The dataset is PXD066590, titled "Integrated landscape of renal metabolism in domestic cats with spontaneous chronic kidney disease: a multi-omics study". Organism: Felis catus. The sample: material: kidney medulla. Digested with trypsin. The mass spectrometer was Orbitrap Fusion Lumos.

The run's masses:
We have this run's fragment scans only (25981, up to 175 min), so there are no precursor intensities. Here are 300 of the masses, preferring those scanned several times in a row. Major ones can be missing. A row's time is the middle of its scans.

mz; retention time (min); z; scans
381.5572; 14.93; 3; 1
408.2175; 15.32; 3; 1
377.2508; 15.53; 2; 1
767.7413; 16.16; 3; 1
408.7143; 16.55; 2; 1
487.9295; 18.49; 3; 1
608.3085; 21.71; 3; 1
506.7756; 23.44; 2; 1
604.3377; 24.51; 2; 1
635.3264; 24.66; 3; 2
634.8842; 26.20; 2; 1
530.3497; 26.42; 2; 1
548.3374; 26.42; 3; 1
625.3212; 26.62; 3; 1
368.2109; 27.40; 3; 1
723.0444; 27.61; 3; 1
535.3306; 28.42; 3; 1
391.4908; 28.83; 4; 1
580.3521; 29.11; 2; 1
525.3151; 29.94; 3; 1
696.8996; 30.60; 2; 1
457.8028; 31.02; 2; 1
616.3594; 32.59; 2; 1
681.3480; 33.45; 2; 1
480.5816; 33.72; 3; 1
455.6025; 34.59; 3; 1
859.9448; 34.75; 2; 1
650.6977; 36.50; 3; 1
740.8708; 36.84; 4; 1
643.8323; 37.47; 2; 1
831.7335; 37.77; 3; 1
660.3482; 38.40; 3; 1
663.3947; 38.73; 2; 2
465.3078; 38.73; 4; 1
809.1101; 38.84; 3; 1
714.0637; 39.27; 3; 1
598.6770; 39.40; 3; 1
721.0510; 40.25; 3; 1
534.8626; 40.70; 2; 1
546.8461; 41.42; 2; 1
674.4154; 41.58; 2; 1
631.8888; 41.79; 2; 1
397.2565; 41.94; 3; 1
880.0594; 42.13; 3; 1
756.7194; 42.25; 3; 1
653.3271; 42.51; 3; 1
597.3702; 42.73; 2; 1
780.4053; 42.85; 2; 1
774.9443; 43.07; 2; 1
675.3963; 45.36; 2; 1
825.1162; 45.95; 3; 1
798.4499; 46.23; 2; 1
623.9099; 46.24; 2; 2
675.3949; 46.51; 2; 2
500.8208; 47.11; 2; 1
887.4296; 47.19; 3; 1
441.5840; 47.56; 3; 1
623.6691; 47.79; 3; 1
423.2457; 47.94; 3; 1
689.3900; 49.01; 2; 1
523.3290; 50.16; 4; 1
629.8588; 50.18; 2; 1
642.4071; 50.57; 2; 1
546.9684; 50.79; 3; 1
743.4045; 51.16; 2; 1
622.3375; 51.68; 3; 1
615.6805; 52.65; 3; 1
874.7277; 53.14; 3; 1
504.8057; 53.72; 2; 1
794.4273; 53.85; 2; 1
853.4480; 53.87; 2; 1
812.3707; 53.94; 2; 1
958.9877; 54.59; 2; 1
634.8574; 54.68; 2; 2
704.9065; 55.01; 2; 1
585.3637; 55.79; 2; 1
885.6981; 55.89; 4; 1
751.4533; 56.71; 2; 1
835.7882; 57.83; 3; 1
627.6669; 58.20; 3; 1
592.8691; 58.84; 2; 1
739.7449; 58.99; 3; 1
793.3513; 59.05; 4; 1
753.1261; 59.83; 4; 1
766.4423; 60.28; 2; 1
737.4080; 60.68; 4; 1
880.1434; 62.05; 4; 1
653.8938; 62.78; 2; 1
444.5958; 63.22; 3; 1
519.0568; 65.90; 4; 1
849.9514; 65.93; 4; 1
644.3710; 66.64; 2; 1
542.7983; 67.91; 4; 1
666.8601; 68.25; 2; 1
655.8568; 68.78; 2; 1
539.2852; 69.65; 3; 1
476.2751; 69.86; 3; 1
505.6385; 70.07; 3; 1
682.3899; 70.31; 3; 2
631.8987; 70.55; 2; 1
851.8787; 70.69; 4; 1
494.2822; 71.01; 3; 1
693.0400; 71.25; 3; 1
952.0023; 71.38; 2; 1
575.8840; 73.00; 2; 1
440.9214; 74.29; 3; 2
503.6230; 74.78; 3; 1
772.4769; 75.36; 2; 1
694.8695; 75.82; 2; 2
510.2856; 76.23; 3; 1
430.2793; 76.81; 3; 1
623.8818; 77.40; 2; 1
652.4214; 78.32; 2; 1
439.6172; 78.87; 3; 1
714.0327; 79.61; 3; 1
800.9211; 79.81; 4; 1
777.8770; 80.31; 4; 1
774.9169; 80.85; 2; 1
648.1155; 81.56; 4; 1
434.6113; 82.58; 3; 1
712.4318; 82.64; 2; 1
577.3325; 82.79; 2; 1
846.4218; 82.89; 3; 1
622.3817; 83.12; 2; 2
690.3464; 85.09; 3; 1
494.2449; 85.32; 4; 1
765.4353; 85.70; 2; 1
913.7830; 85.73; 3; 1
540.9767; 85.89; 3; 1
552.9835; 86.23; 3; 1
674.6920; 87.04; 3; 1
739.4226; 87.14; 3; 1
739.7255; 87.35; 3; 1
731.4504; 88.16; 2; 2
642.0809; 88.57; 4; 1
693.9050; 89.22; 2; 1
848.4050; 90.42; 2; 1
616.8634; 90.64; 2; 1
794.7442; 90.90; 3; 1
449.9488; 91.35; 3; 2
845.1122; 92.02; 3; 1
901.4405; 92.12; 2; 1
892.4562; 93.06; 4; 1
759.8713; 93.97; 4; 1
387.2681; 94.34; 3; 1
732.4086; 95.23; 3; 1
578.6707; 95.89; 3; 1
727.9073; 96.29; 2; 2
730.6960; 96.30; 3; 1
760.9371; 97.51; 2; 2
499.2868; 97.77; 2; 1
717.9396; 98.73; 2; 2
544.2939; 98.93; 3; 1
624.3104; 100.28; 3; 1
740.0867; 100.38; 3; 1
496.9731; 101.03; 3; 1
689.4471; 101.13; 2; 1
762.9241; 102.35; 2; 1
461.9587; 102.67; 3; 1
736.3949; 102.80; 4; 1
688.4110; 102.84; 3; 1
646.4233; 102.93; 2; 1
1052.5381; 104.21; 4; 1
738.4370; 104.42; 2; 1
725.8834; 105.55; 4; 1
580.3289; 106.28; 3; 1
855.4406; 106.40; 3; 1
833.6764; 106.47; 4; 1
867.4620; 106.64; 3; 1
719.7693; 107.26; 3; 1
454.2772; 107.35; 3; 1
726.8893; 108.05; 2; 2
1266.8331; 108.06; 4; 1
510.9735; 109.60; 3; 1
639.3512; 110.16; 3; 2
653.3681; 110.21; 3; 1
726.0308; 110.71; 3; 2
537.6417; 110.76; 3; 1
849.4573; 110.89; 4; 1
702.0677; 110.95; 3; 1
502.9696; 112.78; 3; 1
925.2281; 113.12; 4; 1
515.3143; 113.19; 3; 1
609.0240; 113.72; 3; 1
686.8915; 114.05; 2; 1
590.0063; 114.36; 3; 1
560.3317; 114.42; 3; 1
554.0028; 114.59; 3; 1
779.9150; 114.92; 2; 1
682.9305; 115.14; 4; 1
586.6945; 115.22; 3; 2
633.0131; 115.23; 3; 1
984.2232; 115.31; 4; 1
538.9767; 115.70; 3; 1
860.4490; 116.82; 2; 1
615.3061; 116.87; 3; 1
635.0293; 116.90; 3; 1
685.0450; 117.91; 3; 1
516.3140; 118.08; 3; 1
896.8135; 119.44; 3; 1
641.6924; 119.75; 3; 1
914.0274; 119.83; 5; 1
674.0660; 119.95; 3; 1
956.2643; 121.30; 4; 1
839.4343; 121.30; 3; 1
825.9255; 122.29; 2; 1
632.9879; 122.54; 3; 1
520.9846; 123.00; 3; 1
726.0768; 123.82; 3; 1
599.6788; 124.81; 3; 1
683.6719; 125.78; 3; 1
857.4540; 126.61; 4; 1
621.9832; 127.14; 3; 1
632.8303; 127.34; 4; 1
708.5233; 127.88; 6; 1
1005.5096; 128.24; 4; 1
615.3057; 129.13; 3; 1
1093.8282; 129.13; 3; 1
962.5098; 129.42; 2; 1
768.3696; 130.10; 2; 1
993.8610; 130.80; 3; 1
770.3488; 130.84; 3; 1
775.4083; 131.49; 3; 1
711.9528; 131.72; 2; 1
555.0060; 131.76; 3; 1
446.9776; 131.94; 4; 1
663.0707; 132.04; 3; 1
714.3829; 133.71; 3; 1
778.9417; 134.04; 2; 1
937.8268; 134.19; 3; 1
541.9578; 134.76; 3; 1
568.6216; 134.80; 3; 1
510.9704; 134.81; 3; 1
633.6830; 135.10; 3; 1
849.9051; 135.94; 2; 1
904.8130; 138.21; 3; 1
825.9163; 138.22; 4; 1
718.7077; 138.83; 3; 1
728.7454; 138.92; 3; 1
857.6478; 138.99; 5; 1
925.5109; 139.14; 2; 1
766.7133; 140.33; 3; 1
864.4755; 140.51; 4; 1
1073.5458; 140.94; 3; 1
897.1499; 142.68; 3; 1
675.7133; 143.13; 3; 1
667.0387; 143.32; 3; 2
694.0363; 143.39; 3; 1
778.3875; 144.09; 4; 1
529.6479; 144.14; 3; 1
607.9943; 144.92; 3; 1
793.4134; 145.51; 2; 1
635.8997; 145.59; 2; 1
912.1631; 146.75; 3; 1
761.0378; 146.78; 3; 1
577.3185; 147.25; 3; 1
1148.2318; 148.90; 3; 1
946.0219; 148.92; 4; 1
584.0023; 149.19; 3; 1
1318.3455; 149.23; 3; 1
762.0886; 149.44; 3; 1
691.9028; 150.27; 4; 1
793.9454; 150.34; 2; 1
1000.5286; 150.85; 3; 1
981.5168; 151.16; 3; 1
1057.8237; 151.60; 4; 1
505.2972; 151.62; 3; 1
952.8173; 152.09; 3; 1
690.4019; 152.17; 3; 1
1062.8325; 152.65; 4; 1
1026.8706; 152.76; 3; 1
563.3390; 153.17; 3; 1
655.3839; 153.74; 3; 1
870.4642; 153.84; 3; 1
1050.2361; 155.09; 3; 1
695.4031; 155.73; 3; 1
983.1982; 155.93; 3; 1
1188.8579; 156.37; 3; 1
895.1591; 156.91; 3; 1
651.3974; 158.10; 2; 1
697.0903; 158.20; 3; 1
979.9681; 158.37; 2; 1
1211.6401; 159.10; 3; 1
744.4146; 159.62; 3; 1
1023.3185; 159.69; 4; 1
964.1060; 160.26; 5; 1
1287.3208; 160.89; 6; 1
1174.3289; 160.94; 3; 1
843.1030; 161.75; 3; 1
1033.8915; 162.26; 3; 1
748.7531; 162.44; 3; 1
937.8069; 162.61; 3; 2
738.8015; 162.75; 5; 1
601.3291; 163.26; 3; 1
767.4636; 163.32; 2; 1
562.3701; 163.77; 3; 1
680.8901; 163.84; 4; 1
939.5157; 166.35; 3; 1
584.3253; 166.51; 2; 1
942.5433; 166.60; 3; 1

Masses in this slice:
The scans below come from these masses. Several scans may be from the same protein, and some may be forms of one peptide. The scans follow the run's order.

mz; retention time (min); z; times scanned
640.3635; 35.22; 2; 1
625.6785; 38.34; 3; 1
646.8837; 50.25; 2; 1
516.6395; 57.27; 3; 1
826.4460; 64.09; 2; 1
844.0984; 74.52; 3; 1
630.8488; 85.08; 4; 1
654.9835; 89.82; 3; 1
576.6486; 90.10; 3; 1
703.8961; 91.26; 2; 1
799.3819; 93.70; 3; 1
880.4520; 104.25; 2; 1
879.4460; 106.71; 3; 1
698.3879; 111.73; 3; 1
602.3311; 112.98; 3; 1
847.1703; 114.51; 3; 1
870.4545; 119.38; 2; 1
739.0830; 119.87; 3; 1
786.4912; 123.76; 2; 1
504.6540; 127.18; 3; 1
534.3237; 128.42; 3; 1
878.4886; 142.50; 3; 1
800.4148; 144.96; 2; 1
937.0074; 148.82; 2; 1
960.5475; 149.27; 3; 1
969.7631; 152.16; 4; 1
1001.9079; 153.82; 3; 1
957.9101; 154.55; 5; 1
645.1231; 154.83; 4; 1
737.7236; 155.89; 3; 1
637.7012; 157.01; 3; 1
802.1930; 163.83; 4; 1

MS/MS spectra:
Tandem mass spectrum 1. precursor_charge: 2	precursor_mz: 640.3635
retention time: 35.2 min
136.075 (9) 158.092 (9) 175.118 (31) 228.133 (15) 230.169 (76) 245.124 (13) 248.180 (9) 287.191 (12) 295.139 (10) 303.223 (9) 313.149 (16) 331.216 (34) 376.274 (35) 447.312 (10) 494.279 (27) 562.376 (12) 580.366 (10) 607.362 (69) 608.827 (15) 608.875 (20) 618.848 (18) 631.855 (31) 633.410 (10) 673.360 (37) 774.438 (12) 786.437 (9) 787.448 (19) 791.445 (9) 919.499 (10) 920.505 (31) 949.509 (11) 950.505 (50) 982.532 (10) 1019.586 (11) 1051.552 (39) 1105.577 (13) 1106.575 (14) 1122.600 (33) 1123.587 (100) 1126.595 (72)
Peaks accounted for: {"175.118": "y1 +R", "673.360": "y6", "786.437": "y7 +L", "949.509": "y8 +Y", "331.216": "b1 +[TMT6plex]-T", "494.279": "b2 +Y", "607.362": "b3 +L", "791.445": "b5 +PS", "919.499": "b6 +Q", "158.092": "y1-NH3", "245.124": "y2-NH3", "303.223": "a1", "295.139": "internal-PSQ-H2O", "313.149": "internal-PSQ", "136.075": "Imm-Y", "230.169": "whole tag"}
Best candidate: [TMT6plex]-TYLPSQVSR, confident

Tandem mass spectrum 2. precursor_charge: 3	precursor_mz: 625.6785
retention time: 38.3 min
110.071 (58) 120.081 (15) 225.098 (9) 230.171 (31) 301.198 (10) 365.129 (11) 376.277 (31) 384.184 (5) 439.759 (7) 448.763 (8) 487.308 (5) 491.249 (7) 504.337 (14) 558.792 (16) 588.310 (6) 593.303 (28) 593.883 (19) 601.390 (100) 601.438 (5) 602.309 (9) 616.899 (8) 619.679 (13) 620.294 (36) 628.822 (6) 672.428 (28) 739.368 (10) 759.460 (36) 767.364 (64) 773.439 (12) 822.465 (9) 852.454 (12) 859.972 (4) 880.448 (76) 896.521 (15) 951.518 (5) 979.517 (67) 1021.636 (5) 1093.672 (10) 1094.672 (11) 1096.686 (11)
Peaks accounted for: {"376.277": "y1 +K[TMT6plex]", "504.337": "y2 +Q", "601.390": "y3 +P", "301.198": "y3^2+", "672.428": "y4 +A", "759.460": "y5 +S", "896.521": "y6 +H", "448.763": "y6^2+", "491.249": "b2 +[TMT6plex]-TC[Carbamidomethyl]", "620.294": "b3 +E", "767.364": "b4 +F", "880.448": "b5 +I", "979.517": "b6 +V", "558.792": "b7^2+ +H", "602.309": "b8^2+ +S", "487.308": "y2-NH3", "439.759": "y6-H2O^2+", "593.303": "b8-H2O^2+", "628.822": "b9-H2O^2+", "739.368": "a4", "852.454": "a5", "951.518": "a6", "619.679": "precursor-H2O^3+", "225.098": "internal-HS", "110.071": "Imm-H", "120.081": "Imm-F", "230.171": "whole tag"}
Best candidate: [TMT6plex]-TC[Carbamidomethyl]EFIVHSAPQK[TMT6plex], confident

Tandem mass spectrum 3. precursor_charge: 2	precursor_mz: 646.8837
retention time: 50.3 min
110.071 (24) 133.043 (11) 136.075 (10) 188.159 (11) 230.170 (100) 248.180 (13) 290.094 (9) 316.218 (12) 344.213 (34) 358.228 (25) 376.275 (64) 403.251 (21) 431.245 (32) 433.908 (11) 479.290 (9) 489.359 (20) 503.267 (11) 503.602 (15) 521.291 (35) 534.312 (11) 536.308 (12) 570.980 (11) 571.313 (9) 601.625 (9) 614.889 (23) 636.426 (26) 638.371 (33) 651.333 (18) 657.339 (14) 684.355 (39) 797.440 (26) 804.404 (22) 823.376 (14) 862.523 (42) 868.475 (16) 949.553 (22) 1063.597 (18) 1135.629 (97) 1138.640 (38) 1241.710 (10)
Peaks accounted for: {"376.275": "y1 +K[TMT6plex]", "489.359": "y2 +L", "636.426": "y3 +F", "862.523": "y5 +PE", "949.553": "y6 +S", "344.213": "b1 +[TMT6plex]-N", "431.245": "b2 +S", "657.339": "b4 +PE", "804.404": "b5 +F", "316.218": "a1", "403.251": "a2", "638.371": "precursor-NH3^2+", "230.170": "whole tag"}
Best candidate: [TMT6plex]-NSPEFLK[TMT6plex], confident

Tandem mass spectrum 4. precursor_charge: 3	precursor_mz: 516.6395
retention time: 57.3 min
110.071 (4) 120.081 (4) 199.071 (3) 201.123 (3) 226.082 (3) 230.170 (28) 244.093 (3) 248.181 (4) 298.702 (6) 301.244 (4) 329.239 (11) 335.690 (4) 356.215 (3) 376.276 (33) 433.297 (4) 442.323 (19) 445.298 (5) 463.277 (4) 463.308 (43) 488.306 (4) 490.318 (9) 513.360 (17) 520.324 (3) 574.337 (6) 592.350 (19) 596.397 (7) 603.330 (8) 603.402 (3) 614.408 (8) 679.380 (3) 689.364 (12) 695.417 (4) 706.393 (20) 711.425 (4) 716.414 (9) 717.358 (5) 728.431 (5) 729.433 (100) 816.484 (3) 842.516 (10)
Peaks accounted for: {"376.276": "y1 +K[TMT6plex]", "463.308": "y2 +S", "592.350": "y3 +E", "706.393": "y4 +N", "329.239": "b1 +[TMT6plex]-V", "442.323": "b2 +I", "513.360": "b3 +A", "614.408": "b4 +T", "729.433": "b5 +D", "842.516": "b6 +I", "445.298": "y2-H2O", "574.337": "y3-H2O", "689.364": "y4-NH3", "596.397": "b4-H2O", "711.425": "b5-H2O", "301.244": "a1", "226.082": "internal-NE-H2O", "244.093": "internal-NE", "230.170": "whole tag"}
Best candidate: [TMT6plex]-VIATDINESK[TMT6plex], confident

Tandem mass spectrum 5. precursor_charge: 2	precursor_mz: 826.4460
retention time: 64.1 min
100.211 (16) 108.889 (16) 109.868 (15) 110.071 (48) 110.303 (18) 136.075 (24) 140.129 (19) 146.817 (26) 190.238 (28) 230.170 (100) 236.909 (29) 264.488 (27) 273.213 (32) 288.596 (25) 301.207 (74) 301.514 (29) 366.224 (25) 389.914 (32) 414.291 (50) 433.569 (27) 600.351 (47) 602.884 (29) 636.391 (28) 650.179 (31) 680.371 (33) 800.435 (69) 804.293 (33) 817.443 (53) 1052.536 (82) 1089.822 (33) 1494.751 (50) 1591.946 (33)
Peaks accounted for: {"1052.536": "y9", "301.207": "b1 +[TMT6plex]-A", "414.291": "b2 +L", "600.351": "b4 +AD", "800.435": "b6 +AE", "273.213": "a1", "817.443": "precursor-H2O^2+", "136.075": "Imm-Y", "230.170": "whole tag"}
Best candidate: [TMT6plex]-ALADAEVSYTVQR, probable

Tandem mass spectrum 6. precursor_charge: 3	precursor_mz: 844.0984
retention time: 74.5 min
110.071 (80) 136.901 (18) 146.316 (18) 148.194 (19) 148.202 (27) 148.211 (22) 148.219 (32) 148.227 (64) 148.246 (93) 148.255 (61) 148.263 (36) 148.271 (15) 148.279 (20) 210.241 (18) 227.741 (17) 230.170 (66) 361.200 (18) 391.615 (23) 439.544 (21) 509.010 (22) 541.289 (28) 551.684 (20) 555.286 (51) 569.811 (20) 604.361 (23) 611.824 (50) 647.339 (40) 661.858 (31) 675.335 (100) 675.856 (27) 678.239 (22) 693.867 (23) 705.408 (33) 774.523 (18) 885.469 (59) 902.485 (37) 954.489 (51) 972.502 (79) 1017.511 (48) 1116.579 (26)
Peaks accounted for: {"604.361": "y3 +NNK[TMT6plex]", "705.408": "y4 +T", "675.335": "b4", "885.469": "b6 +PL", "972.502": "b7 +S", "555.286": "b8^2+ +H", "611.824": "b9^2+ +L", "675.856": "b10^2+ +Q", "902.485": "y7-CH4SO", "1017.511": "y8-CH4SO", "1116.579": "y9-CH4SO", "954.489": "b7-H2O", "647.339": "a4", "110.071": "Imm-H", "230.170": "whole tag"}
Best candidate: [TMT6plex]-DC[Carbamidomethyl]GIPLSHLQVDGGM[Oxidation]TNNK[TMT6plex], probable

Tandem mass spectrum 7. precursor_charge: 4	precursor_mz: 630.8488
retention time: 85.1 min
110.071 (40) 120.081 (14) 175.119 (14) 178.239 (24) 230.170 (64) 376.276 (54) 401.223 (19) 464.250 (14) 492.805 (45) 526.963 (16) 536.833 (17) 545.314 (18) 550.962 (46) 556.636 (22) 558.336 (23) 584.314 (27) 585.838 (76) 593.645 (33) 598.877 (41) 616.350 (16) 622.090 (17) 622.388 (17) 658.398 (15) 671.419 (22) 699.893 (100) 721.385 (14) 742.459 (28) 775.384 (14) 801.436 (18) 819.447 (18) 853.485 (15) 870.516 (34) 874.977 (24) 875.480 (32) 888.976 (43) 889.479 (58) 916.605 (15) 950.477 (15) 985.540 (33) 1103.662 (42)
Peaks accounted for: {"175.119": "y1 +R", "558.336": "y5", "671.419": "y6 +L", "742.459": "y7 +A", "870.516": "y8 +Q", "985.540": "y9 +D", "492.805": "b7^2+", "585.838": "b9^2+ +AD", "699.893": "b11^2+ +ID", "550.962": "b13^3+ +HD", "593.645": "b14^3+ +Q", "721.385": "b18^3+", "853.485": "y8-NH3", "110.071": "Imm-H", "230.170": "whole tag"}
Best candidate: [TMT6plex]-RIVITGDADIDHDQALAQAIR, confident

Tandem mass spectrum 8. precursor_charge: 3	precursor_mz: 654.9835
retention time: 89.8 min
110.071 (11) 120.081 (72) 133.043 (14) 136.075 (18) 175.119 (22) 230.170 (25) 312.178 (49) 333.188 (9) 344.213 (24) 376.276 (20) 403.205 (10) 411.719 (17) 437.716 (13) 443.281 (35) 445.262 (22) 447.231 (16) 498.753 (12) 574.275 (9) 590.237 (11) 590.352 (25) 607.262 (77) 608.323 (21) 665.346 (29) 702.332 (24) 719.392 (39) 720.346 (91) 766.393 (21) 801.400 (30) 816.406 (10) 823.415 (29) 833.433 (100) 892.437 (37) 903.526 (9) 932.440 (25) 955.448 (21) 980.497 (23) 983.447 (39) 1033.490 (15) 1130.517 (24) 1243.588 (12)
Peaks accounted for: {"175.119": "y1 +R", "333.188": "y3 +TG", "447.231": "y4 +N", "607.262": "y5 +C[Carbamidomethyl]", "720.346": "y6 +L", "833.433": "y7 +L", "980.497": "y8 +F", "344.213": "b1 +[TMT6plex]-N", "445.262": "b2 +T", "608.323": "b3 +Y", "665.346": "b4 +G", "766.393": "b5 +T", "823.415": "b6 +G", "983.447": "b7 +C[Carbamidomethyl]", "1130.517": "b8 +F", "1243.588": "b9 +L", "590.237": "y5-NH3", "702.332": "y6-H2O", "816.406": "y7-NH3", "955.448": "a7", "120.081": "Imm-F", "133.043": "Imm-C(cam)", "136.075": "Imm-Y", "230.170": "whole tag"}
Best candidate: [TMT6plex]-NTYGTGC[Carbamidomethyl]FLLC[Carbamidomethyl]NTGR, confident

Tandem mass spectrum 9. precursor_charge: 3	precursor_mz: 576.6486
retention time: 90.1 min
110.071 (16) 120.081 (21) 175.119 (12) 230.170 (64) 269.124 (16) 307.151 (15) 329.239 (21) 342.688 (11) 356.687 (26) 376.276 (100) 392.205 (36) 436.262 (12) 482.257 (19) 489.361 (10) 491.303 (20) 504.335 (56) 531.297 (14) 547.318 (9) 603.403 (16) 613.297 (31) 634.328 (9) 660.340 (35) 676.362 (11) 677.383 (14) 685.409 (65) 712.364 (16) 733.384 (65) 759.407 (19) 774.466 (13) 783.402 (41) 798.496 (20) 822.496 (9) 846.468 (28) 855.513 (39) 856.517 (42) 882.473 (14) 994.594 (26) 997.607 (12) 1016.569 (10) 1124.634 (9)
Peaks accounted for: {"175.119": "y1 +R", "547.318": "y5", "676.362": "y6 +E", "733.384": "y7 +G", "846.468": "y8 +L", "1016.569": "y10 +AV", "482.257": "b2 +[TMT6plex]-HD", "613.297": "b3 +M", "307.151": "b3^2+", "712.364": "b4 +V", "356.687": "b4^2+", "783.402": "b5 +A", "392.205": "b5^2+", "882.473": "b6 +V", "110.071": "Imm-H", "230.170": "whole tag"}
Best candidate: [TMT6plex]-HDMVAVLGETTGLR, confident

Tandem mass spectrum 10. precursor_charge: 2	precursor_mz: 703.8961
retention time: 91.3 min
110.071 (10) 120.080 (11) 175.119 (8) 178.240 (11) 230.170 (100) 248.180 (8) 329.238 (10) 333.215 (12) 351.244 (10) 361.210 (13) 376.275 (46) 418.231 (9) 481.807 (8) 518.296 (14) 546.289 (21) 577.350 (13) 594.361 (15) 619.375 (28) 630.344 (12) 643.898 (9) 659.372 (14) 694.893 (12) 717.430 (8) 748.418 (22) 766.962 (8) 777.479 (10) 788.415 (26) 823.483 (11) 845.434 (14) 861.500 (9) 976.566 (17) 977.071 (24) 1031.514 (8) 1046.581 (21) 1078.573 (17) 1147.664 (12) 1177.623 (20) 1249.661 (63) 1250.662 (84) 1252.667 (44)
Peaks accounted for: {"376.275": "y1 +K[TMT6plex]", "619.375": "y3 +GW", "748.418": "y4 +E", "861.500": "y5 +L", "1046.581": "y7 +GQ", "361.210": "b1 +[TMT6plex]-M", "418.231": "b2 +G", "546.289": "b3 +Q", "659.372": "b4 +L", "788.415": "b5 +E", "845.434": "b6 +G", "1031.514": "b7 +W", "333.215": "a1", "518.296": "a3", "694.893": "precursor-H2O^2+", "230.170": "whole tag"}
Best candidate: [TMT6plex]-MGQLEGWK[TMT6plex], confident

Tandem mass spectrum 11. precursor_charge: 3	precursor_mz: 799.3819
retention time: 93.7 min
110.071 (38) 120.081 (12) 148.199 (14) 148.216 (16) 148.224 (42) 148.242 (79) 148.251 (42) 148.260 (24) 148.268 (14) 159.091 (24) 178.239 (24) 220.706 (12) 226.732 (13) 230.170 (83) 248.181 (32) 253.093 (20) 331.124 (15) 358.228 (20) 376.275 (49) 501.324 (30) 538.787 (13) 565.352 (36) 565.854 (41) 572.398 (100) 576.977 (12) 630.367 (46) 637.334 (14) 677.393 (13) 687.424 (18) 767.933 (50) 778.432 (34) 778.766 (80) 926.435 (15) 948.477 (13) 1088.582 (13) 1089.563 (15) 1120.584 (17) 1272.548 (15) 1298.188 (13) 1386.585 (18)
Peaks accounted for: {"376.275": "y1 +K[TMT6plex]", "572.398": "y3 +PV", "687.424": "y4 +D", "358.228": "b1 +[TMT6plex]-Q", "926.435": "b5", "1272.548": "b8 +C[Carbamidomethyl]GE", "1386.585": "b9 +N", "637.334": "a3", "110.071": "Imm-H", "120.081": "Imm-F", "159.091": "Imm-W", "230.170": "whole tag"}
Best candidate: [TMT6plex]-QFC[Carbamidomethyl]FNC[Carbamidomethyl]GENWHDPVK[TMT6plex], confident

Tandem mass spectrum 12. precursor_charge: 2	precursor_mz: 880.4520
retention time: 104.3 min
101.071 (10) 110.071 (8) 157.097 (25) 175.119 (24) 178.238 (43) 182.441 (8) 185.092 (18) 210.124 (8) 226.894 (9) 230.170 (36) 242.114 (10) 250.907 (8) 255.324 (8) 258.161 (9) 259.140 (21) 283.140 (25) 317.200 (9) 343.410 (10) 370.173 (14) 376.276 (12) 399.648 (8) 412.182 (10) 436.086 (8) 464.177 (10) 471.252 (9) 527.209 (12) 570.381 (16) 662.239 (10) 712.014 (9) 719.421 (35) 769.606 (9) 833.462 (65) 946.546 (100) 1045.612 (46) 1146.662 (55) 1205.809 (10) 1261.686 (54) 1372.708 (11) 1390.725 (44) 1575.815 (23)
Peaks accounted for: {"175.119": "y1 +R", "719.421": "y6", "833.462": "y7 +N", "946.546": "y8 +L", "1045.612": "y9 +V", "1146.662": "y10 +T", "1261.686": "y11 +D", "1390.725": "y12 +E", "1575.815": "y14 +GQ", "185.092": "b2 +SP", "242.114": "b3 +G", "370.173": "b4 +Q", "1372.708": "y12-H2O", "157.097": "a2", "283.140": "internal-PGQ", "412.182": "internal-PGQE", "527.209": "internal-PGQED", "101.071": "Imm-Q"}
Best candidate: SPGQEDTVLNGNFIIR, confident

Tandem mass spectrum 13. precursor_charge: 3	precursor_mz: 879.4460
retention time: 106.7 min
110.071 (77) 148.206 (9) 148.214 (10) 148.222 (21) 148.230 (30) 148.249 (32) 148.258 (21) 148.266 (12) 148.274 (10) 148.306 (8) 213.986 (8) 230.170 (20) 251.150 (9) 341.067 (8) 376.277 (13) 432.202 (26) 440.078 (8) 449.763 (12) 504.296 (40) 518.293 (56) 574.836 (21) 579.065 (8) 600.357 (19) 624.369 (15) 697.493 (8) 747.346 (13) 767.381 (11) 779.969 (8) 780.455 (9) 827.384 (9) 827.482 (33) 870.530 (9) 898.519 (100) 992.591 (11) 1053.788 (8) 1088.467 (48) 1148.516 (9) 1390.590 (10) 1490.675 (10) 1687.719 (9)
Peaks accounted for: {"432.202": "y3 +C[Carbamidomethyl]PR", "747.346": "y6 +VTD", "1088.467": "y9 +PED", "600.357": "b3 +[TMT6plex]-LQE", "827.482": "b5 +LN", "898.519": "b6 +A", "518.293": "b7^2+ +H", "574.836": "b8^2+ +I", "624.369": "b9^2+ +V", "870.530": "a6", "251.150": "internal-HI", "110.071": "Imm-H", "230.170": "whole tag"}
Best candidate: [TMT6plex]-LQELNAHIVVSDPEDVTDC[Carbamidomethyl]PR, probable

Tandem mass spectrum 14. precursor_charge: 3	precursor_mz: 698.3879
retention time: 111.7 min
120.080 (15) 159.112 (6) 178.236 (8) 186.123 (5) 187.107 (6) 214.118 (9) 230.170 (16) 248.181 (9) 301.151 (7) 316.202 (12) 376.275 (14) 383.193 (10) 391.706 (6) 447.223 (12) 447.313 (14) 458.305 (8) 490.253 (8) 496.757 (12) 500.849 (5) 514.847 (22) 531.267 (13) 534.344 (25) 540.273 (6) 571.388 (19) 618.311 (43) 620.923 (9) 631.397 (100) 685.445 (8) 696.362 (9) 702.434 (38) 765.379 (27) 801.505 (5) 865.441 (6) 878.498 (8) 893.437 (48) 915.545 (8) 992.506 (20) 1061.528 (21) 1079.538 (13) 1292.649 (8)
Peaks accounted for: {"376.275": "y1 +K[TMT6plex]", "447.313": "y2 +A", "534.344": "y3 +S", "631.397": "y4 +P", "316.202": "y4^2+", "702.434": "y5 +A", "801.505": "y6 +V", "915.545": "y7 +N", "490.253": "b2 +[TMT6plex]-ME", "618.311": "b3 +Q", "765.379": "b4 +F", "893.437": "b5 +Q", "992.506": "b6 +V", "1079.538": "b7 +S", "1292.649": "b9 +VN", "1061.528": "b7-H2O", "865.441": "a5", "159.112": "internal-VS-CO", "186.123": "internal-VN-CO", "187.107": "internal-VS", "214.118": "internal-VN", "301.151": "internal-SVN", "120.080": "Imm-F", "230.170": "whole tag"}
Best candidate: [TMT6plex]-MEQFQVSVNVAPSAK[TMT6plex], confident

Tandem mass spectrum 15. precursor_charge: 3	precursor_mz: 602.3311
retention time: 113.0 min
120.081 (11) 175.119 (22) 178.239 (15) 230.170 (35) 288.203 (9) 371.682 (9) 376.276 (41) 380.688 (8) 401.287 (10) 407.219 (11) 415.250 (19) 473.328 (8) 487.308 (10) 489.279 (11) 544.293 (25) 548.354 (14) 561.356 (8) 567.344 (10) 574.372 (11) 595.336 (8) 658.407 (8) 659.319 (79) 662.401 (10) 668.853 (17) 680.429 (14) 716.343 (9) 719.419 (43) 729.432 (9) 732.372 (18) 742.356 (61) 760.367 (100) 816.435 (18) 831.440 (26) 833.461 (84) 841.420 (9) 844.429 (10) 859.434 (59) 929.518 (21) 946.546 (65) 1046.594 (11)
Compared with scan 12, the neutral mass is about 45.08 Da heavier. Recurring here: that scan's y1, y6, y7 and y8. Shifted by that mass: scan 12's b4 to 415.250 (b2 here).
Peaks accounted for: {"175.119": "y1 +R", "288.203": "y2 +I", "401.287": "y3 +I", "548.354": "y4 +F", "662.401": "y5 +N", "719.419": "y6 +G", "833.461": "y7 +N", "946.546": "y8 +L", "415.250": "b2 +[TMT6plex]-GQ", "544.293": "b3 +E", "659.319": "b4 +D", "760.367": "b5 +T", "859.434": "b6 +V", "816.435": "y7-NH3", "929.518": "y8-NH3", "742.356": "b5-H2O", "841.420": "b6-H2O", "732.372": "a5", "831.440": "a6", "120.081": "Imm-F", "230.170": "whole tag"}
Best candidate: [TMT6plex]-GQEDTVLNGNFIIR, confident

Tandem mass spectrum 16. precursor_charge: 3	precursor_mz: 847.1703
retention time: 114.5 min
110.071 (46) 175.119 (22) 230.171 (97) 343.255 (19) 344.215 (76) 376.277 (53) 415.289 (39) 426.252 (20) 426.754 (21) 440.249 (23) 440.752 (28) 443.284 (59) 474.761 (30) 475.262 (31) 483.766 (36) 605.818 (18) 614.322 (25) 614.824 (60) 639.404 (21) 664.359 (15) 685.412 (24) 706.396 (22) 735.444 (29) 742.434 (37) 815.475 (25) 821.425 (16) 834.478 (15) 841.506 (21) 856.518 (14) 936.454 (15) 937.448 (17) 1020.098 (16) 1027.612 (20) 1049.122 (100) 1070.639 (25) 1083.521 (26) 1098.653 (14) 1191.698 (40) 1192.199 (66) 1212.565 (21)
Peaks accounted for: {"175.119": "y1 +R", "1070.639": "y9", "815.475": "y12^2+ +SK[TMT6plex]D", "1049.122": "y17^2+", "1098.653": "y18^2+ +V", "344.215": "b1 +[TMT6plex]-N", "443.284": "b2 +V", "639.404": "b4 +PV", "735.444": "b10^2+", "426.252": "b2-NH3", "415.289": "a2", "841.506": "precursor-NH3^3+", "230.171": "whole tag"}
Best candidate: [TMT6plex]-NVPVITGSK[TMT6plex]DLQNVNITLR, probable

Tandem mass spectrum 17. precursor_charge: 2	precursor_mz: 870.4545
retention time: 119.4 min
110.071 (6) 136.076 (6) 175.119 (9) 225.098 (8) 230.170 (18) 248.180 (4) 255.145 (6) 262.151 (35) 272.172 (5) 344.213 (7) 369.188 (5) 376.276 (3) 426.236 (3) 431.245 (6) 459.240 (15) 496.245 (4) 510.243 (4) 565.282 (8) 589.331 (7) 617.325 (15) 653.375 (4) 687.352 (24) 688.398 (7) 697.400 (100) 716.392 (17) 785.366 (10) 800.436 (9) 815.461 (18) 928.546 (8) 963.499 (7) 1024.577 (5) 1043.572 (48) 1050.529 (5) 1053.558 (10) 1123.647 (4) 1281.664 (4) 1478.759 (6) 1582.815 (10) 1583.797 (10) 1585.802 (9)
Peaks accounted for: {"175.119": "y1 +R", "262.151": "y2 +S", "1053.558": "y9", "1281.664": "y11 +ID", "344.213": "b1 +[TMT6plex]-N", "459.240": "b2 +D", "687.352": "b4 +ID", "800.436": "b5 +I", "963.499": "b6 +Y", "1050.529": "b7 +S", "1478.759": "b11", "431.245": "a2", "136.076": "Imm-Y", "230.170": "whole tag"}
Best candidate: [TMT6plex]-NDIDIYSLTVDSR, confident

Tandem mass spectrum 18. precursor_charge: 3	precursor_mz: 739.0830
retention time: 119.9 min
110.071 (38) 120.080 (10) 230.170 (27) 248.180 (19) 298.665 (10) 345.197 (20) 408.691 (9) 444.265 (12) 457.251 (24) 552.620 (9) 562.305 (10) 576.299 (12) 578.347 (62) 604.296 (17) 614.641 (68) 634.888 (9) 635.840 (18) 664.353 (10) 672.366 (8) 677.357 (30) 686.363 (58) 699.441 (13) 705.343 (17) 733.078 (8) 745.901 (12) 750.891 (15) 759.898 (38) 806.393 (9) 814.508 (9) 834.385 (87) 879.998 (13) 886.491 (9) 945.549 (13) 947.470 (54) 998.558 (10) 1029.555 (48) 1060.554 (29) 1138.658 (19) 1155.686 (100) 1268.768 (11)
Peaks accounted for: {"457.251": "y4", "814.508": "y5 +K[TMT6plex]", "945.549": "y6 +M", "1155.686": "y8 +PL", "578.347": "y8^2+", "1268.768": "y9 +L", "634.888": "y9^2+", "886.491": "y13^2+", "345.197": "b1 +[TMT6plex]-D", "444.265": "b2 +V", "604.296": "b3 +C[Carbamidomethyl]", "705.343": "b4 +T", "834.385": "b5 +E", "947.470": "b6 +L", "1060.554": "b7 +L", "879.998": "b11^2+", "1138.658": "y8-NH3", "576.299": "a3", "806.393": "a5", "733.078": "precursor-H2O^3+", "699.441": "internal-PLMK[TMT6plex]", "230.170": "whole tag"}
Best candidate: [TMT6plex]-DVC[Carbamidomethyl]TELLPLMK[TMT6plex]PQGR, confident

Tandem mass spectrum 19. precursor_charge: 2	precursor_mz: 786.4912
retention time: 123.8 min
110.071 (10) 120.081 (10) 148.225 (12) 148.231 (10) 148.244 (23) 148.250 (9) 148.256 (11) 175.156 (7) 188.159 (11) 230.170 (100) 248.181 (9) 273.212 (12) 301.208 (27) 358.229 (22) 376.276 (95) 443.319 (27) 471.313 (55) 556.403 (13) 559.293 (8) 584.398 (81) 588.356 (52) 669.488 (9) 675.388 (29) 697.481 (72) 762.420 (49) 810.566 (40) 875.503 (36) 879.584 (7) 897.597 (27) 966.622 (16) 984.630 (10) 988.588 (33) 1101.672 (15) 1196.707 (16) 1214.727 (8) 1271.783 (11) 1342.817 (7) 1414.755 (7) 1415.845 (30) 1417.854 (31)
Peaks accounted for: {"376.276": "y1 +K[TMT6plex]", "588.356": "y3 +PD", "675.388": "y4 +S", "762.420": "y5 +S", "875.503": "y6 +L", "988.588": "y7 +L", "1101.672": "y8 +L", "1271.783": "y10 +GL", "301.208": "b1 +[TMT6plex]-A", "358.229": "b2 +G", "471.313": "b3 +L", "584.398": "b4 +L", "697.481": "b5 +L", "810.566": "b6 +L", "897.597": "b7 +S", "984.630": "b8 +S", "1196.707": "b10 +PD", "879.584": "b7-H2O", "966.622": "b8-H2O", "273.212": "a1", "443.319": "a3", "556.403": "a4", "669.488": "a5", "230.170": "whole tag"}
Best candidate: [TMT6plex]-AGLLLLSSPDK[TMT6plex], confident

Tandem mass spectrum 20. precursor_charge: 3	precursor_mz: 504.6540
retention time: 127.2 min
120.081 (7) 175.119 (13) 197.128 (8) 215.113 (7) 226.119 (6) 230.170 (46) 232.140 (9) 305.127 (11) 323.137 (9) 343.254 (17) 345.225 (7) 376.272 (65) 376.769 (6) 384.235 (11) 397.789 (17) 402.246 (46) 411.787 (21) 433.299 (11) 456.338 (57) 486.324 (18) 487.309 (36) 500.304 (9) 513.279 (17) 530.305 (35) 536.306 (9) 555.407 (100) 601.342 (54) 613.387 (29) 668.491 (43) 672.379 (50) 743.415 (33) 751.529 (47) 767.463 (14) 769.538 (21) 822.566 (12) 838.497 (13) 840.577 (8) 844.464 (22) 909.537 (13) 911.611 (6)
Peaks accounted for: {"175.119": "y1 +R", "232.140": "y2 +G", "345.225": "y3 +I", "402.246": "y4 +G", "530.305": "y5 +Q", "601.342": "y6 +A", "672.379": "y7 +A", "743.415": "y8 +A", "844.464": "y9 +T", "343.254": "b1 +[TMT6plex]-I", "456.338": "b2 +I", "555.407": "b3 +V", "668.491": "b4 +L", "769.538": "b5 +T", "840.577": "b6 +A", "911.611": "b7 +A", "215.113": "y2-NH3", "384.235": "y4-H2O", "513.279": "y5-NH3", "751.529": "b5-H2O", "822.566": "b6-H2O", "230.170": "whole tag"}
Best candidate: [TMT6plex]-IIVLTAAAQGIGR, confident

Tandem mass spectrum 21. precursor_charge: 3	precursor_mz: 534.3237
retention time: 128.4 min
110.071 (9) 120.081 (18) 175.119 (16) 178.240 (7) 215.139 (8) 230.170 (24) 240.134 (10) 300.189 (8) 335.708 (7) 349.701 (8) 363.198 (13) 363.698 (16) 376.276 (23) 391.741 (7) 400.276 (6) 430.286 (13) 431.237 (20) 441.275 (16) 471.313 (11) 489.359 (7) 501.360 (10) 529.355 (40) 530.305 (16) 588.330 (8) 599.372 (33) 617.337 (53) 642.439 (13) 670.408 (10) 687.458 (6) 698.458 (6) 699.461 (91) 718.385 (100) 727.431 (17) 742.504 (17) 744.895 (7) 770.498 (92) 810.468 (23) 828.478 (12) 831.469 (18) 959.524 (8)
Peaks accounted for: {"175.119": "y1 +R", "431.237": "y3 +QQ", "530.305": "y4 +V", "617.337": "y5 +S", "718.385": "y6 +T", "831.469": "y7 +I", "959.524": "y9 +GA", "430.286": "b2 +[TMT6plex]-LS", "529.355": "b3 +V", "642.439": "b4 +L", "699.461": "b5 +G", "770.498": "b6 +A", "501.360": "a3", "742.504": "a6", "215.139": "internal-IT", "300.189": "internal-SVL", "230.170": "whole tag"}
Best candidate: [TMT6plex]-LSVLGAITSVQQR, confident

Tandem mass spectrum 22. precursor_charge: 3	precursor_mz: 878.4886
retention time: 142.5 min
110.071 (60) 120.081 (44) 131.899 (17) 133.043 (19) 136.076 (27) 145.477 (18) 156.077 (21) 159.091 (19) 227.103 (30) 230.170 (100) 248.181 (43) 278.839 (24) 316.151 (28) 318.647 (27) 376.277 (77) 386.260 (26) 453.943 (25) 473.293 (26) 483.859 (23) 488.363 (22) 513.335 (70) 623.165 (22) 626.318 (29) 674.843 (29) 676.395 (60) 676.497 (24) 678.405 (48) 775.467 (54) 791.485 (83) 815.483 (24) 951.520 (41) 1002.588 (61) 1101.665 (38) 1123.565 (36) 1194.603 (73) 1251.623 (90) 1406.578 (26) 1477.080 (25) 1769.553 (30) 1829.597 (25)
Peaks accounted for: {"376.277": "y1 +K[TMT6plex]", "513.335": "y2 +H", "676.395": "y3 +Y", "775.467": "y4 +V", "473.293": "y6^2+ +AV", "1002.588": "y7 +G", "1101.665": "y8 +V", "678.405": "b4", "791.485": "b5 +L", "951.520": "b6 +C[Carbamidomethyl]", "1123.565": "b8 +GD", "1194.603": "b9 +A", "1251.623": "b10 +G", "110.071": "Imm-H", "120.081": "Imm-F", "133.043": "Imm-C(cam)", "136.076": "Imm-Y", "230.170": "whole tag"}
Best candidate: [TMT6plex]-SITFLC[Carbamidomethyl]GDAGPLAVGAVVYHK[TMT6plex], confident

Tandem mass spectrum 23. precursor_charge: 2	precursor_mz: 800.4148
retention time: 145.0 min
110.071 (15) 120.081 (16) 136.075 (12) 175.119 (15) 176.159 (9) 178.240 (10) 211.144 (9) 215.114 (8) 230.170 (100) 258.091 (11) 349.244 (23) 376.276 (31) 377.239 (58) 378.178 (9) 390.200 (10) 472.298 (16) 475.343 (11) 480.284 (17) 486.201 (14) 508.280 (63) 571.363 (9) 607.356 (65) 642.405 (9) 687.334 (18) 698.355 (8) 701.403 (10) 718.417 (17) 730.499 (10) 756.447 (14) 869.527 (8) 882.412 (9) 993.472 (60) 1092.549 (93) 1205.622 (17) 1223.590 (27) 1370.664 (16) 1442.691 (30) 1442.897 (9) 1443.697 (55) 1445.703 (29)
Peaks accounted for: {"175.119": "y1 +R", "607.356": "y5", "882.412": "y7 +C[Carbamidomethyl]D", "1223.590": "y10 +MPL", "377.239": "b1 +[TMT6plex]-F", "508.280": "b2 +M", "718.417": "b4 +PL", "993.472": "b6 +C[Carbamidomethyl]D", "1092.549": "b7 +V", "1205.622": "b8 +L", "215.114": "y2-NH3", "378.178": "y3-NH3", "349.244": "a1", "480.284": "a2", "211.144": "internal-PL", "486.201": "internal-PLC[Carbamidomethyl]D", "698.355": "internal-PLC[Carbamidomethyl]DVL", "120.081": "Imm-F", "136.075": "Imm-Y", "230.170": "whole tag"}
Best candidate: [TMT6plex]-FMPLC[Carbamidomethyl]DVLYGR, confident

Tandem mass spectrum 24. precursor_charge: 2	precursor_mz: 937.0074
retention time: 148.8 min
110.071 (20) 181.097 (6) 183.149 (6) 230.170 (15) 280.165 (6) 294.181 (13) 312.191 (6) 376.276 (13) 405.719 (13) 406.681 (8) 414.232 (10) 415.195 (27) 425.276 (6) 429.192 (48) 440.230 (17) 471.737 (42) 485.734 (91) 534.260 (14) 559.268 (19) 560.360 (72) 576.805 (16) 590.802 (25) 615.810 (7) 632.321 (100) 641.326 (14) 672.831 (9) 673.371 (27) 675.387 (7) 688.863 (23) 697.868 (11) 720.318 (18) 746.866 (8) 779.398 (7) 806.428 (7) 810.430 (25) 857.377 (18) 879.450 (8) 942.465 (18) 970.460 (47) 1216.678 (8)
Peaks accounted for: {"673.371": "b5", "810.430": "b6 +H", "970.460": "b7 +C[Carbamidomethyl]", "485.734": "b7^2+", "534.260": "b8^2+ +P", "590.802": "b9^2+ +I", "641.326": "b10^2+ +T", "697.868": "b11^2+ +L", "779.398": "b12^2+ +Y", "632.321": "b10-H2O^2+", "688.863": "b11-H2O^2+", "942.465": "a7", "294.181": "internal-PIT-H2O", "312.191": "internal-PIT", "425.276": "internal-PITL", "110.071": "Imm-H", "230.170": "whole tag"}
Best candidate: [TMT6plex]-ALGSDHC[Carbamidomethyl]PITLYLAL, confident

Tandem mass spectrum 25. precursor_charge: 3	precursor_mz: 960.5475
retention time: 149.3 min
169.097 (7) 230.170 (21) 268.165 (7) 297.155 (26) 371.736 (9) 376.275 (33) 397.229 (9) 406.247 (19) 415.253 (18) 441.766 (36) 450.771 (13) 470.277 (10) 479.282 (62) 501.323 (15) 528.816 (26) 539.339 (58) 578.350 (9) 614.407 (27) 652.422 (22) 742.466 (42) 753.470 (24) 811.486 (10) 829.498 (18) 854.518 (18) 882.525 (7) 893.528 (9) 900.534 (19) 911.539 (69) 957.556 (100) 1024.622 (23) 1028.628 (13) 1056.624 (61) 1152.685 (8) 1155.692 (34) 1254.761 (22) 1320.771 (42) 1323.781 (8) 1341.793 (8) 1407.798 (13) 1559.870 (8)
Peaks accounted for: {"376.275": "y1 +K[TMT6plex]", "539.339": "y2 +Y", "652.422": "y3 +I", "753.470": "y4 +T", "854.518": "y5 +T", "911.539": "y6 +G", "1024.622": "y7 +L", "1152.685": "y8 +Q", "1320.771": "y10 +PA", "1407.798": "y11 +S", "501.323": "b3 +[TMT6plex]-ISA", "614.407": "b4 +L", "742.466": "b5 +Q", "829.498": "b6 +S", "900.534": "b7 +A", "957.556": "b8 +G", "1056.624": "b9 +V", "1155.692": "b10 +V", "1254.761": "b11 +V", "1341.793": "b12 +S", "1559.870": "b14 +MS", "893.528": "y6-H2O", "811.486": "b6-H2O", "882.525": "b7-H2O", "1323.781": "b12-H2O", "1028.628": "a9", "169.097": "internal-PA", "297.155": "internal-PAQ", "230.170": "whole tag"}
Best candidate: [TMT6plex]-ISALQSAGVVVSMSPAQLGTTIYK[TMT6plex], confident

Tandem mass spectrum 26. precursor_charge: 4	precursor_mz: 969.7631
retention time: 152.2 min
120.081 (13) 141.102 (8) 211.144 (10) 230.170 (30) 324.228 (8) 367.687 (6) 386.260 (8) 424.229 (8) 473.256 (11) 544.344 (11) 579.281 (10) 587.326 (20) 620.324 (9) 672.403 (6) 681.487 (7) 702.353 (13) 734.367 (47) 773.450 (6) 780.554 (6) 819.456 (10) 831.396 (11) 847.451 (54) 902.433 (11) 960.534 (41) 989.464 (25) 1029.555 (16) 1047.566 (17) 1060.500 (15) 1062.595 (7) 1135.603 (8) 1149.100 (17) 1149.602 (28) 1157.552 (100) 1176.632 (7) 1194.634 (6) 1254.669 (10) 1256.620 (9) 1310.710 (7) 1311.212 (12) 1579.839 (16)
Peaks accounted for: {"587.326": "y5", "702.353": "y6 +D", "831.396": "y7 +E", "902.433": "y8 +A", "989.464": "y9 +S", "1060.500": "y10 +A", "1157.552": "y11 +P", "579.281": "y11^2+", "1256.620": "y12 +V", "1579.839": "y15 +PLL", "473.256": "b2 +[TMT6plex]-DQ", "620.324": "b3 +F", "734.367": "b4 +N", "847.451": "b5 +L", "960.534": "b6 +I", "1047.566": "b7 +S", "1194.634": "b8 +F", "1149.100": "b16^2+", "1310.710": "b19^2+ +PLL", "1029.555": "b7-H2O", "819.456": "a5", "211.144": "internal-PL", "324.228": "internal-PLL", "544.344": "internal-WK[TMT6plex]", "672.403": "internal-QWK[TMT6plex]", "681.487": "internal-K[TMT6plex]PLL", "773.450": "internal-TQWK[TMT6plex]", "120.081": "Imm-F", "230.170": "whole tag", "1149.602": "b16^2+ isotope", "1311.212": "b19^2+ isotope"}
Best candidate: [TMT6plex]-DQFNLISFSGDATQWK[TMT6plex]PLLVPASAEDVNQAR, confident

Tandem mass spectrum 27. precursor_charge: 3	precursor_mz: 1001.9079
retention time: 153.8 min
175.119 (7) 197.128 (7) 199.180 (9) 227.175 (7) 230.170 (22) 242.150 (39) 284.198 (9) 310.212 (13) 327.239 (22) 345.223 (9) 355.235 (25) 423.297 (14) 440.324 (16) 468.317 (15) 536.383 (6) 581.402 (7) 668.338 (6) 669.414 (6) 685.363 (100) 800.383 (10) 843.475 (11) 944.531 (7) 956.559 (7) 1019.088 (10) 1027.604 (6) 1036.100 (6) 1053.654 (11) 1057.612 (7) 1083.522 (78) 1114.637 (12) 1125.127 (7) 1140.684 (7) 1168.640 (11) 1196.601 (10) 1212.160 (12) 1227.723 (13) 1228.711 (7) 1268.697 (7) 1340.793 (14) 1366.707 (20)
Peaks accounted for: {"175.119": "y1 +R", "345.223": "y3 +GL", "685.363": "y7", "800.383": "y8 +D", "1083.522": "y10 +PW", "1196.601": "y11 +L", "1366.707": "y13 +GL", "1019.088": "y17^2+", "1125.127": "y19^2+ +PD", "1168.640": "y20^2+ +S", "1212.160": "y21^2+ +S", "1268.697": "y22^2+ +L", "242.150": "b3 +AGL", "355.235": "b4 +L", "468.317": "b5 +L", "581.402": "b6 +L", "668.338": "y7-NH3", "1228.711": "b22-NH3^2+", "327.239": "a4", "440.324": "a5", "199.180": "internal-LL-CO", "227.175": "internal-LL", "284.198": "internal-GLL", "669.414": "internal-PDK[TMT6plex]V", "230.170": "whole tag"}
Best candidate: AGLLLLSSPDK[TMT6plex]VTIGLLPWDGPGEGLR, confident

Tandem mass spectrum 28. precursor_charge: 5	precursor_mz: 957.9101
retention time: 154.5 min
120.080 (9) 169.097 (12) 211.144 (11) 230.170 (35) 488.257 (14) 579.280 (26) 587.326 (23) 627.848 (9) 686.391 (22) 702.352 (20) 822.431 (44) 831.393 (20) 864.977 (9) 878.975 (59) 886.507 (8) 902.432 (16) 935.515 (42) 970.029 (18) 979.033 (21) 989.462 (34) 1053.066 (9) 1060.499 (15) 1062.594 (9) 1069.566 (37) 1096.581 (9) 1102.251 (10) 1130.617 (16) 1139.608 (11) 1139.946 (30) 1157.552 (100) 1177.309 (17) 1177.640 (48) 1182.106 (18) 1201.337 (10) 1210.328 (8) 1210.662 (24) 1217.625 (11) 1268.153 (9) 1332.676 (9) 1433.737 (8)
Relative to scan 26, this peptide measures about 909.49 Da heavier. Shared peaks include that scan's y5, y6, y7, y8, y9, y10, y11 and y11^2+.
Peaks accounted for: {"488.257": "y4", "587.326": "y5 +V", "702.352": "y6 +D", "831.393": "y7 +E", "902.432": "y8 +A", "989.462": "y9 +S", "1060.499": "y10 +A", "1157.552": "y11 +P", "579.280": "y11^2+", "686.391": "b4", "886.507": "b6 +LS", "627.848": "b9^2+ +PRD", "822.431": "b12^2+ +QFN", "878.975": "b13^2+ +L", "935.515": "b14^2+ +I", "979.033": "b15^2+ +S", "1182.106": "b19^2+", "1217.625": "b20^2+ +A", "1268.153": "b21^2+ +T", "1069.566": "b24^3+ +QWK[TMT6plex]", "1139.608": "b26^3+ +PL", "1177.309": "b27^3+ +L", "1210.328": "b28^3+ +V", "970.029": "b15-H2O^2+", "169.097": "internal-PA", "211.144": "internal-PL", "120.080": "Imm-F", "230.170": "whole tag", "1139.946": "b26^3+ isotope", "1177.640": "b27^3+ isotope", "1210.662": "b28^3+ isotope"}
Best candidate: [TMT6plex]-ILDDLSPRDQFNLISFSGDATQWK[TMT6plex]PLLVPASAEDVNQAR, confident

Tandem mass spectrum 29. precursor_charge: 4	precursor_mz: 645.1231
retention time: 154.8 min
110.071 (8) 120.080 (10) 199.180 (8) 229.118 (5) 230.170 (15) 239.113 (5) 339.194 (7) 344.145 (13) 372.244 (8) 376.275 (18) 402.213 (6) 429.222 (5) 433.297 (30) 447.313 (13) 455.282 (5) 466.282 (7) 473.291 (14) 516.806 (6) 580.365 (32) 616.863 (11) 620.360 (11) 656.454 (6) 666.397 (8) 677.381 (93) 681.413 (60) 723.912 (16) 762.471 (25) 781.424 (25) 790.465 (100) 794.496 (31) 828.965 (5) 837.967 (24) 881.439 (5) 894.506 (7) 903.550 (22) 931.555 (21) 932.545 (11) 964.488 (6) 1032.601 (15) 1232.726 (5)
Peaks accounted for: {"376.275": "y1 +K[TMT6plex]", "433.297": "y2 +G", "580.365": "y3 +F", "681.413": "y4 +T", "794.496": "y5 +L", "931.555": "y6 +H", "466.282": "y6^2+", "1032.601": "y7 +T", "516.806": "y7^2+", "1232.726": "y9 +SL", "616.863": "y9^2+", "666.397": "y10^2+ +V", "723.912": "y11^2+ +D", "781.424": "y12^2+ +D", "837.967": "y13^2+ +L", "894.506": "y14^2+ +I", "372.244": "b2 +[TMT6plex]-AA", "473.291": "b3 +T", "620.360": "b4 +F", "677.381": "b5 +G", "790.465": "b6 +L", "903.550": "b7 +I", "828.965": "y13-H2O^2+", "455.282": "b3-H2O", "762.471": "a6", "229.118": "internal-LD", "239.113": "internal-TH", "344.145": "internal-LDD", "110.071": "Imm-H", "120.080": "Imm-F", "230.170": "whole tag"}
Best candidate: [TMT6plex]-AATFGLILDDVSLTHLTFGK[TMT6plex], confident

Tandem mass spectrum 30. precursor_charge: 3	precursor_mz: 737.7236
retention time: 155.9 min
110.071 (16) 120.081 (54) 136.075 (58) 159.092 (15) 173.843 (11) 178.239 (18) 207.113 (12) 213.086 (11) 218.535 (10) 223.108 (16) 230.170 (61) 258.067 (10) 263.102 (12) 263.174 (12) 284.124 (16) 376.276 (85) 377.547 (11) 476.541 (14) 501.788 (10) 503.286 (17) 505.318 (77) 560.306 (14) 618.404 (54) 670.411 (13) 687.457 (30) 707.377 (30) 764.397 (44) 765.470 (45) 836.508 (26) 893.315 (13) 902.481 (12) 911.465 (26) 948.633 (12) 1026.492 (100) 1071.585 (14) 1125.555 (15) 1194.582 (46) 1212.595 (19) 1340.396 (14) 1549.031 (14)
Peaks accounted for: {"376.276": "y1 +K[TMT6plex]", "505.318": "y2 +E", "618.404": "y3 +L", "765.470": "y4 +F", "836.508": "y5 +A", "503.286": "b2 +[TMT6plex]-C[Carbamidomethyl]L", "560.306": "b3 +G", "707.377": "b4 +F", "764.397": "b5 +G", "911.465": "b6 +F", "1026.492": "b7 +D", "1125.555": "b8 +V", "1212.595": "b9 +S", "902.481": "y14-H2O^2+", "1194.582": "b9-H2O", "263.102": "internal-FD", "120.081": "Imm-F", "136.075": "Imm-Y", "230.170": "whole tag"}
Best candidate: [TMT6plex]-C[Carbamidomethyl]LGFGFDVSYAFLEK[TMT6plex], confident

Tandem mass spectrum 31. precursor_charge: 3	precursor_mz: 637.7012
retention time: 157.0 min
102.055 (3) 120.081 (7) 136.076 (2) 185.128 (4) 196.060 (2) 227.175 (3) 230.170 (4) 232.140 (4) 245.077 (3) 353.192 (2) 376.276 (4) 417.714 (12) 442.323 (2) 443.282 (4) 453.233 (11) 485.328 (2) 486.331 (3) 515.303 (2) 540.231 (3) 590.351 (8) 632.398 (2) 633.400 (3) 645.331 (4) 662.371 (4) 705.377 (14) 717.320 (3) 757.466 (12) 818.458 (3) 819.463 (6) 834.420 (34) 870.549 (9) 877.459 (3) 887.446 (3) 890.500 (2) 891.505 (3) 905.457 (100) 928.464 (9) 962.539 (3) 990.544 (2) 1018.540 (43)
Peaks accounted for: {"232.140": "y2 +GR", "645.331": "y6", "928.464": "y8 +PW", "442.323": "b2 +[TMT6plex]-VL", "757.466": "b5 +VSE", "870.549": "b6 +L", "102.055": "Imm-E", "230.170": "whole tag"}
Best candidate: [TMT6plex]-VLVSELIPWAVQN[Deamidated]GR, likely

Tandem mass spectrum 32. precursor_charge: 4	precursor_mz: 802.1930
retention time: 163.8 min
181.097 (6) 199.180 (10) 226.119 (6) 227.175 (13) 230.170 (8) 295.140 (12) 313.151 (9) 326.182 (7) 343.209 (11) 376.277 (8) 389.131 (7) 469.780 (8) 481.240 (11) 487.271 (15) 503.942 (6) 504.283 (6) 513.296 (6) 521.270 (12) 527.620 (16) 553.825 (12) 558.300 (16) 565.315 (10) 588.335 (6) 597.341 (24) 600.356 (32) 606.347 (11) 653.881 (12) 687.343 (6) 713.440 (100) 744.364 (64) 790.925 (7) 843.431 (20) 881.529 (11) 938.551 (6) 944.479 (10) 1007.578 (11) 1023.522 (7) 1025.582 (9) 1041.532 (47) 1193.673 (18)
Peaks accounted for: {"343.209": "y3 +PAR", "558.300": "y5 +TN", "687.343": "y6 +E", "744.364": "y7 +G", "843.431": "y8 +V", "944.479": "y9 +T", "1041.532": "y10 +P", "521.270": "y10^2+", "487.271": "b2 +[TMT6plex]-QE", "600.356": "b3 +L", "713.440": "b4 +L", "881.529": "b6 +PA", "938.551": "b7 +G", "1025.582": "b8 +S", "326.182": "y3-NH3", "1023.522": "y10-H2O", "1007.578": "b8-H2O", "1193.673": "b10-H2O", "199.180": "internal-LL-CO", "226.119": "internal-PAG", "227.175": "internal-LL", "295.140": "internal-TNP-H2O", "313.151": "internal-TNP", "389.131": "internal-TDGD", "230.170": "whole tag"}
Best candidate: [TMT6plex]-QELLPAGSVSLIILLTDGDPTVGETNPAR, probable

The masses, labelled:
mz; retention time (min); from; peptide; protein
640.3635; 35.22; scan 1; [TMT6plex]-TYLPSQVSR; COPB2
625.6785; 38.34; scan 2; [TMT6plex]-TC[Carbamidomethyl]EFIVHSAPQK[TMT6plex]; VPS26C
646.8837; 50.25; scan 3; [TMT6plex]-NSPEFLK[TMT6plex]; Carbohydrate kinase FGGY N-terminal domain-containing protein (A0ABI7ZVS4)
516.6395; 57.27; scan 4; [TMT6plex]-VIATDINESK[TMT6plex]; BDH2
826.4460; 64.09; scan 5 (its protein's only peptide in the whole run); [TMT6plex]-ALADAEVSYTVQR; THOP1 (rests on one peptide)
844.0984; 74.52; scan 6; [TMT6plex]-DC[Carbamidomethyl]GIPLSHLQVDGGM[Oxidation]TNNK[TMT6plex]; glycerol kinase (A0ABI7YSC8)
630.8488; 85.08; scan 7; [TMT6plex]-RIVITGDADIDHDQALAQAIR; EPB41L2
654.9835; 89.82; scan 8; [TMT6plex]-NTYGTGC[Carbamidomethyl]FLLC[Carbamidomethyl]NTGR; glycerol kinase (A0ABI7YSC8)
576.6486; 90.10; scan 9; [TMT6plex]-HDMVAVLGETTGLR; COQ4
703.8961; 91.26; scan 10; [TMT6plex]-MGQLEGWK[TMT6plex]; TAFA5
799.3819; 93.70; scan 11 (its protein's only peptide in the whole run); [TMT6plex]-QFC[Carbamidomethyl]FNC[Carbamidomethyl]GENWHDPVK[TMT6plex]; ARIH1 (rests on one peptide)
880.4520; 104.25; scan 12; SPGQEDTVLNGNFIIR; ITIH4
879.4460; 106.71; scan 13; [TMT6plex]-LQELNAHIVVSDPEDVTDC[Carbamidomethyl]PR; PKN2
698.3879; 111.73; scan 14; [TMT6plex]-MEQFQVSVNVAPSAK[TMT6plex]; ITIH4
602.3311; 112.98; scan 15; [TMT6plex]-GQEDTVLNGNFIIR; ITIH4
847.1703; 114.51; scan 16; [TMT6plex]-NVPVITGSK[TMT6plex]DLQNVNITLR; PHB
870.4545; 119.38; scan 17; [TMT6plex]-NDIDIYSLTVDSR; ITIH4
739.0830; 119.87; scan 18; [TMT6plex]-DVC[Carbamidomethyl]TELLPLMK[TMT6plex]PQGR; Carbonyl reductase 1 (A0ABI8AGE4)
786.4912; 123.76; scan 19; [TMT6plex]-AGLLLLSSPDK[TMT6plex]; ITIH4
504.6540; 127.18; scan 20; [TMT6plex]-IIVLTAAAQGIGR; BDH2
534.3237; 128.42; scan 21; [TMT6plex]-LSVLGAITSVQQR; ETF1
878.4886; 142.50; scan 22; [TMT6plex]-SITFLC[Carbamidomethyl]GDAGPLAVGAVVYHK[TMT6plex]; LANCL1
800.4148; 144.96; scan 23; [TMT6plex]-FMPLC[Carbamidomethyl]DVLYGR; BST1
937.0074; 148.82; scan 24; [TMT6plex]-ALGSDHC[Carbamidomethyl]PITLYLAL; APEX1
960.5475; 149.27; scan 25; [TMT6plex]-ISALQSAGVVVSMSPAQLGTTIYK[TMT6plex]; SUCLG1
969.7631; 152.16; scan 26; [TMT6plex]-DQFNLISFSGDATQWK[TMT6plex]PLLVPASAEDVNQAR; ITIH4
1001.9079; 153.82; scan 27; AGLLLLSSPDK[TMT6plex]VTIGLLPWDGPGEGLR; ITIH4
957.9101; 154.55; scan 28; [TMT6plex]-ILDDLSPRDQFNLISFSGDATQWK[TMT6plex]PLLVPASAEDVNQAR; ITIH4
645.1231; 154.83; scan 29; [TMT6plex]-AATFGLILDDVSLTHLTFGK[TMT6plex]; PHB
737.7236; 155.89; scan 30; [TMT6plex]-C[Carbamidomethyl]LGFGFDVSYAFLEK[TMT6plex]; ITIH4
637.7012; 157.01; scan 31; [TMT6plex]-VLVSELIPWAVQN[Deamidated]GR (uncertain); COQ4, if the peptide is right
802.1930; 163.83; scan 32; [TMT6plex]-QELLPAGSVSLIILLTDGDPTVGETNPAR; ITIH4

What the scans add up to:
- Scans 4 and 20: 2 peptides of Dehydrogenase/reductase SDR family member 6 (BDH2, A0ABI8A0G2). These scans cover residues 9-21 and 34-43 of its 242 residues.
- Scans 6 and 8: 2 peptides of glycerol kinase (GK, A0ABI7YSC8). These scans cover residues 305-319 and 474-492 of its 613 residues.
- Scans 12, 14, 15, 17, 19, 26, 27, 28, 30 and 32: 10 peptides of Inter-alpha-trypsin inhibitor heavy chain 4 (ITIH4, A0ABI7XZM6). These scans cover residues 86-98, 180-194, 279-294, 354-392, 423-451, 468-482 and 890-916 of its 988 residues.
- Scans 16 and 29: 2 peptides of Prohibitin (PHB, A8WA76). These scans cover residues 75-93 and 158-177 of its 272 residues.